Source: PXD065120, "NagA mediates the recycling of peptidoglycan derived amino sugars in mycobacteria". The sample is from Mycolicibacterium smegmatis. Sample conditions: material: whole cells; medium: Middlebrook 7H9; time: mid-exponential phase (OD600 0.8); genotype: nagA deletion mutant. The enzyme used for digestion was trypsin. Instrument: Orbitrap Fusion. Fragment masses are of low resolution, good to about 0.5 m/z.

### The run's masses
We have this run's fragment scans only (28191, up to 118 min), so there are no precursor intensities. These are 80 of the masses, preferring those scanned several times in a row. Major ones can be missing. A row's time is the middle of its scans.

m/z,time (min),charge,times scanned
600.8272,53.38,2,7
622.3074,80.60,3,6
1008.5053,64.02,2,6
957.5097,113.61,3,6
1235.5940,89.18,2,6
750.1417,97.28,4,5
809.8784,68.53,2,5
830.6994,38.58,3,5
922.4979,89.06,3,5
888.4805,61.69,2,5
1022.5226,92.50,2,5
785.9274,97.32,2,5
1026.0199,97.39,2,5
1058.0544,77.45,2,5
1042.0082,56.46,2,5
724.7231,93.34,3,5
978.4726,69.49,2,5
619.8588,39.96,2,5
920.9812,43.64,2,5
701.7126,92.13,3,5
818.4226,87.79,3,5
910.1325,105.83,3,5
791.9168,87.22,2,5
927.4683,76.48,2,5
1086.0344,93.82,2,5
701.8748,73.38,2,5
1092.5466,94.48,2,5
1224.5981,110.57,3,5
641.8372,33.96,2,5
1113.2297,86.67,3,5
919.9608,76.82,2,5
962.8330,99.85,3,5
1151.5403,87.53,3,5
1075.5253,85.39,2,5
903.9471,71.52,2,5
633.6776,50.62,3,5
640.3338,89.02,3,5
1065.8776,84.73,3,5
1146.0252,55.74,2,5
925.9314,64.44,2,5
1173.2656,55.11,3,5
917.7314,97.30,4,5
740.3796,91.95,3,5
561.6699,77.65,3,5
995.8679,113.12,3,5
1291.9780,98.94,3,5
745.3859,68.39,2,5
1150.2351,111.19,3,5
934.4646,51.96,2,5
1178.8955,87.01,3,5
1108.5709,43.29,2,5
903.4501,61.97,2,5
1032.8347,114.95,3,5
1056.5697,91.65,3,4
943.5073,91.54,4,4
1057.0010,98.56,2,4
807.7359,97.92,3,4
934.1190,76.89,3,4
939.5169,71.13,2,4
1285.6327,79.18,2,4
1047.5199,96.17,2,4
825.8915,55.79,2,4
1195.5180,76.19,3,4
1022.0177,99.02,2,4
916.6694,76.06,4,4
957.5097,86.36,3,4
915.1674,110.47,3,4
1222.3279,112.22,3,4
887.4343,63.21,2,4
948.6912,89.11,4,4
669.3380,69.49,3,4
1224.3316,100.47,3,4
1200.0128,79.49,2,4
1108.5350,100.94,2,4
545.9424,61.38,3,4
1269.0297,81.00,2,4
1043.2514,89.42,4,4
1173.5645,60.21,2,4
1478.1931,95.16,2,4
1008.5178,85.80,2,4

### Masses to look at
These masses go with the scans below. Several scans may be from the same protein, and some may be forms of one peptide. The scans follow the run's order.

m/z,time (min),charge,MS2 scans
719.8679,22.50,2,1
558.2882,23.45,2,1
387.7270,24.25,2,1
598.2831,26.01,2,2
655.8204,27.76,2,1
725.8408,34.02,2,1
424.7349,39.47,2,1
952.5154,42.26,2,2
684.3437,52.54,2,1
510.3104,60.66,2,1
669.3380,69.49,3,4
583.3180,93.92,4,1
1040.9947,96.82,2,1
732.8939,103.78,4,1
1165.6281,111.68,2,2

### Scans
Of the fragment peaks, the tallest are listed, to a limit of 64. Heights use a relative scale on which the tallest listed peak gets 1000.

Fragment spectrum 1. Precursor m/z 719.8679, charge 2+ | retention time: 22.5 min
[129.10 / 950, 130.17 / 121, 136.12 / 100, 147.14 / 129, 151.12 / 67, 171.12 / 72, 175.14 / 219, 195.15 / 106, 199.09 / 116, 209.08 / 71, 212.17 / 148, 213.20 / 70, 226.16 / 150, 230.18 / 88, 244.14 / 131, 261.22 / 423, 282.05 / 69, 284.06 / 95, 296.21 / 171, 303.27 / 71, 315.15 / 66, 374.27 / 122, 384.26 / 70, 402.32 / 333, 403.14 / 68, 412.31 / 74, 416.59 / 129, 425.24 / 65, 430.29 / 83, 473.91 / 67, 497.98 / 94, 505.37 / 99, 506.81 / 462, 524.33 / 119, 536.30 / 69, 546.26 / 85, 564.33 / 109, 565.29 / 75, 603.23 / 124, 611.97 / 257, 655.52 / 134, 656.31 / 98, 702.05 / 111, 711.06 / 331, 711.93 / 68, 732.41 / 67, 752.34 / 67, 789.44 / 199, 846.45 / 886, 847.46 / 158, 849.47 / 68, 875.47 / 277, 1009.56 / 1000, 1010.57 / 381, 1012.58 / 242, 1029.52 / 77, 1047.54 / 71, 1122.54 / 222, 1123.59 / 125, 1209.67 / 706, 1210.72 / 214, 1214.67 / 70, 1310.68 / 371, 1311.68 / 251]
Peak labels:
175.14 y1
303.27 y2
402.32 y3
732.41 y6
789.44 y7
846.45 y8
1009.56 y9
505.37 y9^2+
1122.54 y10
1209.67 y11
1310.68 y12
230.18 b2
430.29 b4
384.26 y3-H2O
212.17 b2-H2O
412.31 b4-H2O
711.06 prec-H2O^2+
136.12 imm Y
403.14 y3 isotope
847.46 y8 isotope
1010.57 y9 isotope
1123.59 y10 isotope
1210.72 y11 isotope
1311.68 y12 isotope
Leading candidate: KTSIYGGSNEVQR (99%)
From: Acyl-CoA dehydrogenase (MSMEI_6339, I7FN87)

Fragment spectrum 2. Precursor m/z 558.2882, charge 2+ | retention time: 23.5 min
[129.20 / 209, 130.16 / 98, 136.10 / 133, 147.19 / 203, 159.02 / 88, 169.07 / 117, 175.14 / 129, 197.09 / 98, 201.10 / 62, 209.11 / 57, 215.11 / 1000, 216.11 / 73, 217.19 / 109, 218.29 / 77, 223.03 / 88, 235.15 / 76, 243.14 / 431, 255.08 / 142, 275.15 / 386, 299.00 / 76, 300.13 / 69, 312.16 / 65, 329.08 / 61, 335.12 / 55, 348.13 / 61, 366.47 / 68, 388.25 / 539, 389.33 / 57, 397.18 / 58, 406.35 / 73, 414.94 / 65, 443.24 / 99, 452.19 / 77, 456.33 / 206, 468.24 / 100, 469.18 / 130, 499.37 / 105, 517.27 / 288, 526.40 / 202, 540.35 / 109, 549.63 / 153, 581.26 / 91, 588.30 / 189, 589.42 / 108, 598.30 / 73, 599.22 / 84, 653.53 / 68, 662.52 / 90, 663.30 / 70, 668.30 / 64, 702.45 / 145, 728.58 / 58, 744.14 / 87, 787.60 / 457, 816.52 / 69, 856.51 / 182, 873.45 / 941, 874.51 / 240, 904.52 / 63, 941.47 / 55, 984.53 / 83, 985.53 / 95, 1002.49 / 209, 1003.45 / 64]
Peak labels:
175.14 y1
388.25 y4
517.27 y5
215.11 b2
599.22 b6
941.47 b10
197.09 b2-H2O
581.26 b6-H2O
549.63 prec-H2O^2+
389.33 y4 isotope
Leading candidate: TLASEPEAAAR (25%); else MRC(cam)VTRHR (15%); else none of these (60%)
The evidence is split between these peptides.
From: Diol dehydratase reactivation protein (MSMEI_6153, I7FUK8), if the peptide is right

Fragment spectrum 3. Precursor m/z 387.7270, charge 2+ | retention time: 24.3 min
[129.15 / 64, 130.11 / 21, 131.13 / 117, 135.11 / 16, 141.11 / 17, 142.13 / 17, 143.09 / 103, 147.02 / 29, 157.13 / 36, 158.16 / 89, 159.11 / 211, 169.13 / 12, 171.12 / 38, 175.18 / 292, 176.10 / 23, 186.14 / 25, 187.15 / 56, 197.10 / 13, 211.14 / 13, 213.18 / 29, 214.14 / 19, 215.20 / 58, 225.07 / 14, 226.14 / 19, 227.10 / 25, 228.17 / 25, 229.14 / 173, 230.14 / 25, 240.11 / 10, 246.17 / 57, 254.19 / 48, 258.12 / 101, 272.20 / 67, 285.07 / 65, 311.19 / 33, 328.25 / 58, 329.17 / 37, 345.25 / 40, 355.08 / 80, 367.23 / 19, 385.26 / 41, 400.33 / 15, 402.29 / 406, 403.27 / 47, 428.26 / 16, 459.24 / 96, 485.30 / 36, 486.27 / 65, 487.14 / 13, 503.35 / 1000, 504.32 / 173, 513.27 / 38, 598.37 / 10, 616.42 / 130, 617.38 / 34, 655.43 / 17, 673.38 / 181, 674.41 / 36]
Peak labels:
175.18 y1
246.17 y2
345.25 y3
402.29 y4
503.35 y5
616.42 y6
673.38 y7
159.11 b2
272.20 b3
157.13 y1-H2O
158.16 y1-NH3
228.17 y2-H2O
229.14 y2-NH3
385.26 y4-NH3
485.30 y5-H2O
486.27 y5-NH3
254.19 b3-H2O
131.13 a2
403.27 y4 isotope
487.14 y5-NH3 isotope
504.32 y5 isotope
617.38 y6 isotope
674.41 y7 isotope
Leading candidate: TGITGVAR (99%)
From: Acyl-CoA dehydrogenase (MSMEI_6339, I7FN87)

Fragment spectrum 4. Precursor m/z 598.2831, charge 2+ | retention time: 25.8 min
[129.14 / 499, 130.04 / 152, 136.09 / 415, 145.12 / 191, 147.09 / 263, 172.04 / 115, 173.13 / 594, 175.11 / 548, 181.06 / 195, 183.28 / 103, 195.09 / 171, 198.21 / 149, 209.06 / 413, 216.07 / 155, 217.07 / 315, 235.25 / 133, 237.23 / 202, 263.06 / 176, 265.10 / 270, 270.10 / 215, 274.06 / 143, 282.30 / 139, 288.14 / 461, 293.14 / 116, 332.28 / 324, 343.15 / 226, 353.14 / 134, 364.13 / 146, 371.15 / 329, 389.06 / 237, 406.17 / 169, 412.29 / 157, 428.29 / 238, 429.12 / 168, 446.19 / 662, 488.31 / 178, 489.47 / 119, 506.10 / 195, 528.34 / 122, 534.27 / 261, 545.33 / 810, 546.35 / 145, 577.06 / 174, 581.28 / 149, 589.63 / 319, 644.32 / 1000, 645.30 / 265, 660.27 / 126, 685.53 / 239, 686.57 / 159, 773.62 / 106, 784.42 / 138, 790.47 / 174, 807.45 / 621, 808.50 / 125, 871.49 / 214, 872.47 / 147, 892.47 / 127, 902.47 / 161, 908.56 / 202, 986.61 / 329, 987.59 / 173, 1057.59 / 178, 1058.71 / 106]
Peak labels:
147.09 y1
332.28 y3
446.19 y4
545.33 y5
644.32 y6
807.45 y7
908.56 y8
173.13 b2
288.14 b3
389.06 b4
129.14 y1-H2O
428.29 y4-H2O
528.34 y5-NH3
270.10 b3-H2O
371.15 b4-H2O
534.27 b5-H2O
145.12 a2
589.63 prec-H2O^2+
136.09 imm Y
546.35 y5 isotope
645.30 y6 isotope
808.50 y7 isotope
Leading candidate: DGDTYVVNGQK (99%)
From: Acyl-CoA dehydrogenase (MSMEI_6339, I7FN87)

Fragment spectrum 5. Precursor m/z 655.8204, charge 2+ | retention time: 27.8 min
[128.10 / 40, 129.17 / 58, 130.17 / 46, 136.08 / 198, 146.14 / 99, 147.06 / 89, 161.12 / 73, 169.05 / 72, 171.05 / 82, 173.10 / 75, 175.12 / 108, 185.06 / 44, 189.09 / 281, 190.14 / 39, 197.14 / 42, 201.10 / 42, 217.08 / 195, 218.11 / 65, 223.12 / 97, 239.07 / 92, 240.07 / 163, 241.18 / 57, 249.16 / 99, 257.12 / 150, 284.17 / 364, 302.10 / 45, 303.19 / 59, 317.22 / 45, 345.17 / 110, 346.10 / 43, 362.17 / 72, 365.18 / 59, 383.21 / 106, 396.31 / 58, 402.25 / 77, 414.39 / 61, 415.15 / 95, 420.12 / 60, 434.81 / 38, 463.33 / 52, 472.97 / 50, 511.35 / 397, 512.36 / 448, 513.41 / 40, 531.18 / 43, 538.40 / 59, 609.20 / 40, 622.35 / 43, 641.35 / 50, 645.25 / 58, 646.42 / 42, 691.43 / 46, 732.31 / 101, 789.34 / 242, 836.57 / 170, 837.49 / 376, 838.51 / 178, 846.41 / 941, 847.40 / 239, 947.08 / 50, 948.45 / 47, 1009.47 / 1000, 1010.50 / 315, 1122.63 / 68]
Relative to scan 1, the neutral mass is about 128.10 Da lighter. Recurring here: scan 1's y1, y2, y3, y6, y7, y8, y9 and y10. Moved by the same mass: that scan's b4 to 302.10 (b3 here).
Peak labels:
175.12 y1
303.19 y2
402.25 y3
531.18 y4
645.25 y5
732.31 y6
789.34 y7
846.41 y8
1009.47 y9
1122.63 y10
189.09 b2
302.10 b3
171.05 b2-H2O
284.17 b3-H2O
161.12 a2
136.08 imm Y
847.40 y8 isotope
1010.50 y9 isotope
Leading candidate: TSIYGGSNEVQR (99%)
From: Acyl-CoA dehydrogenase (MSMEI_6339, I7FN87)

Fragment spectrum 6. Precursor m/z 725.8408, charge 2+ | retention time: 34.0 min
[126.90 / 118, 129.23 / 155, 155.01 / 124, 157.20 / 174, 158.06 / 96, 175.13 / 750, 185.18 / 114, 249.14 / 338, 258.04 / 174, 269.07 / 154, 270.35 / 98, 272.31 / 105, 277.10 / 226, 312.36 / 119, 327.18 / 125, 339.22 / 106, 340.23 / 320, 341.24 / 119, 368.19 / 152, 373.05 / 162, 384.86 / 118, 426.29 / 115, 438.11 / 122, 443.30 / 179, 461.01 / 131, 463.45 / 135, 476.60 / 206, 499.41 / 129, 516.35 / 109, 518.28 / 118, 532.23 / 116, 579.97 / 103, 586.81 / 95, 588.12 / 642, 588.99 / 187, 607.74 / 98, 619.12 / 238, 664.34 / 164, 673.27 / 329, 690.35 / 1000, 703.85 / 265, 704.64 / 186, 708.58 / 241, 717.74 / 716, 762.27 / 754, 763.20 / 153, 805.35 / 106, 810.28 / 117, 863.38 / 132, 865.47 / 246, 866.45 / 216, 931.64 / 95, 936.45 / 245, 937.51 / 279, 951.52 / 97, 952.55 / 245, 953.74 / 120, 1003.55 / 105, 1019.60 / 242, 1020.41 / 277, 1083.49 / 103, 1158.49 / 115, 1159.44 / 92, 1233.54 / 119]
Peak labels:
175.13 y1
532.23 y4
865.47 y7
936.45 y8
1083.49 y9
155.01 b2
269.07 b3
368.19 b4
157.20 y1-H2O
340.23 a4
717.74 prec-NH3^2+
Leading candidate: GPNVM(ox)AGYLNNER (99%)
From: 4-coumarate CoA ligase (MSMEI_2300, I7FB52)

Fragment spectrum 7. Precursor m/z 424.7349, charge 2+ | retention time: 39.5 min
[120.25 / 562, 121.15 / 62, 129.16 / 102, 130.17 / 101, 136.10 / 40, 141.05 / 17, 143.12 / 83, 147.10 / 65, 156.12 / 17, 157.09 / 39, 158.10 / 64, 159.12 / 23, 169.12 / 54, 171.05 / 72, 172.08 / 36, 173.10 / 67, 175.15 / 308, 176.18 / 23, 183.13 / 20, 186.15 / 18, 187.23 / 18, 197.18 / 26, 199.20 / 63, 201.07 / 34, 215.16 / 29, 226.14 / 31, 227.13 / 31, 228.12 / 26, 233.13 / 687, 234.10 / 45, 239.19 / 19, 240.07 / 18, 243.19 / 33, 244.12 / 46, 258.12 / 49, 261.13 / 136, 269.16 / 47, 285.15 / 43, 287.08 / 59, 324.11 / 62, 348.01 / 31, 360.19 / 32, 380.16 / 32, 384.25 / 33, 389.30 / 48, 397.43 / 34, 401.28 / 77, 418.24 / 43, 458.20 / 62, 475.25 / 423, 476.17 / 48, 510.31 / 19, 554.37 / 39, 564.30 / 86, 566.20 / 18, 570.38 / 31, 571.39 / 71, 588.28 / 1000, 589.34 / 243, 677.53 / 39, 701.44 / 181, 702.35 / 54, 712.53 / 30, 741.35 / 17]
Peak labels:
175.15 y1
418.24 y3
475.25 y4
588.28 y5
701.44 y6
261.13 b2
157.09 y1-H2O
158.10 y1-NH3
401.28 y3-NH3
458.20 y4-NH3
570.38 y5-H2O
571.39 y5-NH3
243.19 b2-H2O
233.13 a2
476.17 y4 isotope
589.34 y5 isotope
702.35 y6 isotope
Leading candidate: FLLGNER (99%)
From: Acyl-CoA dehydrogenase (MSMEI_6339, I7FN87)

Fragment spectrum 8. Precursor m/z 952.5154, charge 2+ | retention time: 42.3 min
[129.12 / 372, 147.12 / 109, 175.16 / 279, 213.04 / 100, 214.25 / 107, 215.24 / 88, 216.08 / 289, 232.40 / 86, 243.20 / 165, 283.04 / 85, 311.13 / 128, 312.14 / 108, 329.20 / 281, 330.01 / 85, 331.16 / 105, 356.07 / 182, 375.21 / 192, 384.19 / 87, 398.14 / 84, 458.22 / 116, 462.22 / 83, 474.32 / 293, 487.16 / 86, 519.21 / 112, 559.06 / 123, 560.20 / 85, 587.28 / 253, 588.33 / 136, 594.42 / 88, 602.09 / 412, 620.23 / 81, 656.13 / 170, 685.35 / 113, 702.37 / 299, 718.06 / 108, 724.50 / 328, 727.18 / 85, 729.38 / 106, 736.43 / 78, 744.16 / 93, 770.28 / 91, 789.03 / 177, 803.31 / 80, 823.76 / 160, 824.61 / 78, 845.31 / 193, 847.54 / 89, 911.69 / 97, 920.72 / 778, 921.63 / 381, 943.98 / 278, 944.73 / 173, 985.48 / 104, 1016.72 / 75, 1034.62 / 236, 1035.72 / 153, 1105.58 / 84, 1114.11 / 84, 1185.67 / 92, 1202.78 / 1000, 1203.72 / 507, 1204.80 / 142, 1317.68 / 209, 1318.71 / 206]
Peak labels:
175.16 y1
375.21 y3
474.32 y4
724.50 y6
920.72 y8
1034.62 y9
1105.58 y10
1202.78 y11
602.09 y11^2+
216.08 b2
329.20 b3
458.22 b4
587.28 b5
702.37 b6
1016.72 y9-H2O
1185.67 y11-NH3
311.13 b3-H2O
685.35 b6-NH3
1317.68 b12 or y12
921.63 y8 isotope
1035.72 y9 isotope
1203.72 y11 isotope
Leading candidate: SKIEEDPANPVHLVTVR (99%)
From: Sensory transduction protein RegX3 (regX3, Q9F868)

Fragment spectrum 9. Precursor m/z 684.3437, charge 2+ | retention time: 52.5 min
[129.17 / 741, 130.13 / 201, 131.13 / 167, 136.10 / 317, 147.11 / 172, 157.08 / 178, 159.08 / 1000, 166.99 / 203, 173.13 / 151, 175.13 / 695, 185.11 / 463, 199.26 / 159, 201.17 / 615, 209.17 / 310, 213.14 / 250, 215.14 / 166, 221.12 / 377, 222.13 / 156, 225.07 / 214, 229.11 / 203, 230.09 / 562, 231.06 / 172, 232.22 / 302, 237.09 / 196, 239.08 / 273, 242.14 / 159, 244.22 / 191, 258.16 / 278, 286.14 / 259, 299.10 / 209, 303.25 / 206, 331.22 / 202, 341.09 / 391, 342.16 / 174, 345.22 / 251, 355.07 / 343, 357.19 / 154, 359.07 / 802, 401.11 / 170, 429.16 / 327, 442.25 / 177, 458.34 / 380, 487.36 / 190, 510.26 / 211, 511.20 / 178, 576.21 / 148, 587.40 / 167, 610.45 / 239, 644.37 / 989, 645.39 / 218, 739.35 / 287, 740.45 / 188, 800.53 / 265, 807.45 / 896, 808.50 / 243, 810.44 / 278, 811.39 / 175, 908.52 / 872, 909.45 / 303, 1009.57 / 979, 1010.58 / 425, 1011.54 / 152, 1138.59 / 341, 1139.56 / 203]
Peak labels:
175.13 y1
232.22 y2
345.22 y3
458.34 y4
587.40 y5
644.37 y6
807.45 y7
908.52 y8
1009.57 y9
1138.59 y10
159.08 b2
230.09 b3
359.07 b4
157.08 y1-H2O
215.14 y2-NH3
341.09 b4-H2O
442.25 b5-H2O
331.22 a4
136.10 imm Y
645.39 y6 isotope
808.50 y7 isotope
909.45 y8 isotope
1010.58 y9 isotope
1139.56 y10 isotope
Leading candidate: TGAETTYGELIGR (99%)
From: 4-coumarate CoA ligase (MSMEI_2300, I7FB52)

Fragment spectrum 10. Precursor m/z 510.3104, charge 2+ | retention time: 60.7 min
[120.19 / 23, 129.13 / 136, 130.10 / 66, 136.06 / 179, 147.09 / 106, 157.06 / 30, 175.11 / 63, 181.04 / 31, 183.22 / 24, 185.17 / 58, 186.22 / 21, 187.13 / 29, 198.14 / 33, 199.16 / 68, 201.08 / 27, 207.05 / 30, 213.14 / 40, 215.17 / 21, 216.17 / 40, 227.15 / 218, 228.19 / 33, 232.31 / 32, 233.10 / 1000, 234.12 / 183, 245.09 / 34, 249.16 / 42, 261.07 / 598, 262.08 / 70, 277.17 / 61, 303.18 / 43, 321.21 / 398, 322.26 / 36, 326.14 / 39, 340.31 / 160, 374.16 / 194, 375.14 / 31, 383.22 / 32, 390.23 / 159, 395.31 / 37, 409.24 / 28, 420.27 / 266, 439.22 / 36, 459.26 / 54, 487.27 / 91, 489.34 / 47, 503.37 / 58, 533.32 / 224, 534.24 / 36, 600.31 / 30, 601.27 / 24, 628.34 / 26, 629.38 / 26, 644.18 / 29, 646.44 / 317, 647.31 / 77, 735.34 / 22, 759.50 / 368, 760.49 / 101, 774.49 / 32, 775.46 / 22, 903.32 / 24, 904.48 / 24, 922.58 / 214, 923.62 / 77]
Peak labels:
147.09 y1
759.50 y7
261.07 b2
129.13 y1-H2O
233.10 a2
Leading candidate: FITSPTLLK (90%)
From: Integral membrane indolylacetylinositol arabinosyltransferase EmbA (embA, I7GFQ4)

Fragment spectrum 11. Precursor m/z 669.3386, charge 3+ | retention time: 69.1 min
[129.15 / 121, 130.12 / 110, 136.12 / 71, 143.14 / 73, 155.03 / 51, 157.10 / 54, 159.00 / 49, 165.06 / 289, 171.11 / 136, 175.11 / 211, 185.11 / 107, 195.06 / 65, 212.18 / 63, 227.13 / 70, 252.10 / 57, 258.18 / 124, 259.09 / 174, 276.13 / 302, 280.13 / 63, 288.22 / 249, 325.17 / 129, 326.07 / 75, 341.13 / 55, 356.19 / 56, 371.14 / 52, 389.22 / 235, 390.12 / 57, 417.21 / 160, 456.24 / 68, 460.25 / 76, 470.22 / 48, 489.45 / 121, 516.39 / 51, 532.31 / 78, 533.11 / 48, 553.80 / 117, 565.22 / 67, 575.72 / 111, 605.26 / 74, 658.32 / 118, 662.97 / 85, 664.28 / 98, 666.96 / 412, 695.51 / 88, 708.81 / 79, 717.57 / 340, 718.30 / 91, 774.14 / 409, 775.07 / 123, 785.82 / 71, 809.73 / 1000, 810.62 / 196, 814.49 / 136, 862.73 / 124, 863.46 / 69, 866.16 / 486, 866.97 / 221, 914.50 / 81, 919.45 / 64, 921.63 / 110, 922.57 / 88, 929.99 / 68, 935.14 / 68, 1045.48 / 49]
Peak labels:
175.11 y1
288.22 y2
417.21 y3
532.31 y4
489.45 y8^2+
553.80 y9^2+
666.96 y11^2+
717.57 y12^2+
774.14 y13^2+
809.73 y14^2+
866.16 y15^2+
929.99 y16^2+
276.13 b2
389.22 b3
460.25 b4
157.10 y1-H2O
259.09 b2-NH3
371.14 b3-H2O
658.32 y11-NH3^2+ or y11-H2O^2+
390.12 b3 isotope
Leading candidate: M(ox)QLALTPEEAAFRDELR (99%)
From: Acyl-CoA dehydrogenase (MSMEI_6339, I7FN87)

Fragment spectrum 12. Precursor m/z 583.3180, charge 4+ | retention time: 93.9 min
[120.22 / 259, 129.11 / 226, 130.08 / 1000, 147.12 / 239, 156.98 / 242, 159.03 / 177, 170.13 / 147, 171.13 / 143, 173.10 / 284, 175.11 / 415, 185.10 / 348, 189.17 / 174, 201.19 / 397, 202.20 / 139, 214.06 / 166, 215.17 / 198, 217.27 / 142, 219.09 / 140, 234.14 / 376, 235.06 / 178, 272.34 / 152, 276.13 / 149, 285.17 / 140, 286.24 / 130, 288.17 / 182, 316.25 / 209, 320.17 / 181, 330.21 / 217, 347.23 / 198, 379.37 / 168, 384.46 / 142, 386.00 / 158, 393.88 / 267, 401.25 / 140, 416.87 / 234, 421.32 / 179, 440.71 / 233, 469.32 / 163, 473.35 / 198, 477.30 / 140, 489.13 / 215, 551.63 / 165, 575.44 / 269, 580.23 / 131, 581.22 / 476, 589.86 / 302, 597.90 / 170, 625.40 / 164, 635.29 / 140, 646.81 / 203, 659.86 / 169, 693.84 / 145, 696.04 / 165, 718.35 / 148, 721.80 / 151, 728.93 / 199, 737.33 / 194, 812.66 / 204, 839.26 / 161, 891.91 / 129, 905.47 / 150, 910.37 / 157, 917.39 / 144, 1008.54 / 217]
Peak labels:
175.11 y1
737.33 y13^2+
189.17 b2
693.84 b13^2+
891.91 b17^2+
201.19 y3^2+ or b4^2+
288.17 y2 or b3
401.25 y3 or b4
120.22 imm F
Leading candidate: TSVLIVEDEESLADPLAFLLR (45%); else TTDFGAFVSLLPGRDGLVHISK (15%); else none of these (40%)
The evidence is split between these peptides.
From: Sensory transduction protein RegX3 (regX3, Q9F868), if the peptide is right

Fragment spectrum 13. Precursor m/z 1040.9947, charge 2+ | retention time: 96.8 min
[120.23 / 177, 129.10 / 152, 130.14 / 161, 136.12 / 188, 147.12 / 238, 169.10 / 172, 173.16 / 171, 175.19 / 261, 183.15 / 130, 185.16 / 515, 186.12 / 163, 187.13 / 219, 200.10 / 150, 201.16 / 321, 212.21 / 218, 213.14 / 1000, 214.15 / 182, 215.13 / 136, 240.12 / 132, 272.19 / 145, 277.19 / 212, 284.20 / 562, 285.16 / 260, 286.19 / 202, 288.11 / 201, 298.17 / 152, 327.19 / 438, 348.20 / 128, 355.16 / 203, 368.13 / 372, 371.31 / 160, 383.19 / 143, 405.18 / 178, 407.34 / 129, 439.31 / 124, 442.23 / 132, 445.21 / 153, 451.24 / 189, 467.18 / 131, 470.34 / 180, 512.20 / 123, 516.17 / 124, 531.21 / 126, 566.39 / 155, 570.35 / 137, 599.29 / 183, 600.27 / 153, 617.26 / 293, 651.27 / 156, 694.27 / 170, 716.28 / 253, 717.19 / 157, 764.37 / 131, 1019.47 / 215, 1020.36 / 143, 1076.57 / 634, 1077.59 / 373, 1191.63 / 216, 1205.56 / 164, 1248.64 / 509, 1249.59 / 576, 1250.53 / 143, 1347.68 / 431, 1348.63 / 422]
Peak labels:
175.19 y1
451.24 y3
651.27 y5
764.37 y6
1019.47 y9
1076.57 y10
1191.63 y11
1248.64 y12
1347.68 y13
187.13 b2
169.10 b2-H2O
445.21 b4-H2O
516.17 b5-H2O
617.26 b6-H2O
716.28 b7-H2O
120.23 imm F
1020.36 y9 isotope
1077.59 y10 isotope
1348.63 y13 isotope
Leading candidate: EGFEATVVGDGPSALAEFER (99%)
From: Sensory transduction protein RegX3 (regX3, Q9F868)

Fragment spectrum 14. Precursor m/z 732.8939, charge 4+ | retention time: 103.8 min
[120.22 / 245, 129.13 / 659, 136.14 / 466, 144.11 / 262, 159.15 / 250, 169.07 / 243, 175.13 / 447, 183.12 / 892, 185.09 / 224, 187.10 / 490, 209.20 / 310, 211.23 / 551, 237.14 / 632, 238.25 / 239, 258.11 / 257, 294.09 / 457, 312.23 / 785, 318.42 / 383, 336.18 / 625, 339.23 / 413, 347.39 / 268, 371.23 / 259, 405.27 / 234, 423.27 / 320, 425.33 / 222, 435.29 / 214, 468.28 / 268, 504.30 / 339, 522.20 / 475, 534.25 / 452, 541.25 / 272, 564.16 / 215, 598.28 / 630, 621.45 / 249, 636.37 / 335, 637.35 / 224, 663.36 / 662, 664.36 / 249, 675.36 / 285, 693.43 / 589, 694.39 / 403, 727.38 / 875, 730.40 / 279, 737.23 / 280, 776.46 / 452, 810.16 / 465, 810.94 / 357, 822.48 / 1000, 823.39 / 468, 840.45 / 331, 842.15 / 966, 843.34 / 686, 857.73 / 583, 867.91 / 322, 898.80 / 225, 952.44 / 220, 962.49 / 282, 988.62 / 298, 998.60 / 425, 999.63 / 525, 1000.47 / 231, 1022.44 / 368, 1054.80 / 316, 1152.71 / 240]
Peak labels:
175.13 y1
435.29 y3
598.28 y4
727.38 y5
840.45 y6
842.15 y13^2+
237.14 b2
336.18 b3
169.07 b3^2+
423.27 b4
522.20 b5
636.37 b6
693.43 b7
347.39 b7^2+
822.48 b8
857.73 b16^2+
988.62 b18^2+
405.27 b4-H2O
504.30 b5-H2O
675.36 b7-H2O
209.20 a2
120.22 imm F
136.14 imm Y
823.39 b8 isotope
Leading candidate: HVVSVNGEPITLPLKEFDLLEYLM(ox)R (99%)
From: Sensory transduction protein RegX3 (regX3, Q9F868)

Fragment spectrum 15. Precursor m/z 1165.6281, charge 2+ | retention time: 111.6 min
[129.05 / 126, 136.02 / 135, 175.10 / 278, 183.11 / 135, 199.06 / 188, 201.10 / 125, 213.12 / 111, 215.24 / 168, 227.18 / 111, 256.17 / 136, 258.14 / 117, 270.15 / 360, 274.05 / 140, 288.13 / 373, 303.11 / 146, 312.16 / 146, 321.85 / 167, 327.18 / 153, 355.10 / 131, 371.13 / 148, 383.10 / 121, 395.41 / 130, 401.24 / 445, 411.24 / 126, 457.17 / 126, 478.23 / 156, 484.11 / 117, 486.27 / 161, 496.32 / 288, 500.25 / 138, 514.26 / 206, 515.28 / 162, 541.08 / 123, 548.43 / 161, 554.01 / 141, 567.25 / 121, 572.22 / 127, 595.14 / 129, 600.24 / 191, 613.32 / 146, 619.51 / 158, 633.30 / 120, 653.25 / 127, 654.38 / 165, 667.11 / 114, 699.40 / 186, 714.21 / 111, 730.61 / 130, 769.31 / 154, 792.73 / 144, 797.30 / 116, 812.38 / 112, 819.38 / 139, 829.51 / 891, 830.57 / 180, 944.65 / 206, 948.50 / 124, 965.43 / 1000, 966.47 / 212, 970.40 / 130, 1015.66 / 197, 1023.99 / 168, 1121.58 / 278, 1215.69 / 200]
Peak labels:
175.10 y1
548.43 y4
619.51 y5
829.51 y7
944.65 y8
1015.66 y9
1215.69 y11
965.43 y17^2+
514.26 b5
613.32 b6
496.32 b5-H2O
486.27 a5
270.15 b3-H2O or y2-H2O
288.13 b3 or y2
401.24 y3 or b4
830.57 y7 isotope
Leading candidate: TSVLIVEDEESLADPLAFLLR (98%)
From: Sensory transduction protein RegX3 (regX3, Q9F868)

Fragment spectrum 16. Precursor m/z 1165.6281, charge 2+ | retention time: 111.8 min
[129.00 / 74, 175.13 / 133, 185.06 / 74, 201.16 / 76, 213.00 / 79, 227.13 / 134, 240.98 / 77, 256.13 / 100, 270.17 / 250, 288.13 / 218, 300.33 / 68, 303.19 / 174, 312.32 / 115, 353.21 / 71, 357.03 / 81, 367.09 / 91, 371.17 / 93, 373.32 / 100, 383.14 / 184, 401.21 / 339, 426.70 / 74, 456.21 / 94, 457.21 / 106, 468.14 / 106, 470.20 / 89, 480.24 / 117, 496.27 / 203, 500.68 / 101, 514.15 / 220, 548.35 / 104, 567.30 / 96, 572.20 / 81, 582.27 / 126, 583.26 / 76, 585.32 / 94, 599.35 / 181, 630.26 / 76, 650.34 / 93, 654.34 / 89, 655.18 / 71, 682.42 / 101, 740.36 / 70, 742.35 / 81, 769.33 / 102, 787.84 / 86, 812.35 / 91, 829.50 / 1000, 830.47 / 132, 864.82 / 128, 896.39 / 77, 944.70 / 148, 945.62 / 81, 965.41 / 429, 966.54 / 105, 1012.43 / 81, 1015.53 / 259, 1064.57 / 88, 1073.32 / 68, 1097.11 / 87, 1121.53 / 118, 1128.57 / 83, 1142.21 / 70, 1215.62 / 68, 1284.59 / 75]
Same precursor as scan 15 and at about the same time. Shared peaks include scan 15's b5, y1, y4, y7, y9, y11 and y17^2+.
Peak labels:
175.13 y1
548.35 y4
829.50 y7
1015.53 y9
1128.57 y10
1215.62 y11
965.41 y17^2+
514.15 b5
742.35 b7
383.14 b4-H2O
496.27 b5-H2O
585.32 a6
270.17 y2-H2O or b3-H2O
288.13 y2 or b3
401.21 b4 or y3
830.47 y7 isotope
Leading candidate: TSVLIVEDEESLADPLAFLLR (98%)
From: Sensory transduction protein RegX3 (regX3, Q9F868)

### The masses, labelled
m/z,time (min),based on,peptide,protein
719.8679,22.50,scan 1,KTSIYGGSNEVQR,Acyl-CoA dehydrogenase (I7FN87)
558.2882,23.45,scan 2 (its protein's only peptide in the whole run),TLASEPEAAAR (only a guess),"Diol dehydratase reactivation protein (I7FUK8), if the peptide is right (rests on one peptide)"
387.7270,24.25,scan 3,TGITGVAR,Acyl-CoA dehydrogenase (I7FN87)
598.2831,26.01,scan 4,DGDTYVVNGQK,Acyl-CoA dehydrogenase (I7FN87)
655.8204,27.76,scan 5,TSIYGGSNEVQR,Acyl-CoA dehydrogenase (I7FN87)
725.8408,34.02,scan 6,GPNVM(ox)AGYLNNER,4-coumarate CoA ligase (I7FB52)
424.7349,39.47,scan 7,FLLGNER,Acyl-CoA dehydrogenase (I7FN87)
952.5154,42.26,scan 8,SKIEEDPANPVHLVTVR,regX3
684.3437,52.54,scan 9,TGAETTYGELIGR,4-coumarate CoA ligase (I7FB52)
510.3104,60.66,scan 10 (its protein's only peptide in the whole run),FITSPTLLK,embA (rests on one peptide)
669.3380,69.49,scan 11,M(ox)QLALTPEEAAFRDELR,Acyl-CoA dehydrogenase (I7FN87)
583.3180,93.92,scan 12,TSVLIVEDEESLADPLAFLLR (only a guess),"regX3, if the peptide is right"
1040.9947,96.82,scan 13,EGFEATVVGDGPSALAEFER,regX3
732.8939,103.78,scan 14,HVVSVNGEPITLPLKEFDLLEYLM(ox)R,regX3
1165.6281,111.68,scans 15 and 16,TSVLIVEDEESLADPLAFLLR,regX3

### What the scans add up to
- Scans 1, 3, 4, 5, 7 and 11: 6 peptides of Acyl-CoA dehydrogenase (MSMEI_6339, I7FN87). These scans cover residues 1-17, 147-157, 240-254 and 363-375 of its 385 residues.
- Scans 6 and 9: 2 peptides of 4-coumarate CoA ligase (MSMEI_2300, I7FB52). These scans cover residues 40-52 and 380-392 of its 524 residues.
- Scans 8, 13, 14, 15 and 16: 4 peptides of Sensory transduction protein RegX3 (regX3, Q9F868). These scans cover residues 2-22, 24-43, 144-168 and 204-220 of its 228 residues. Scan 12 may belong here too.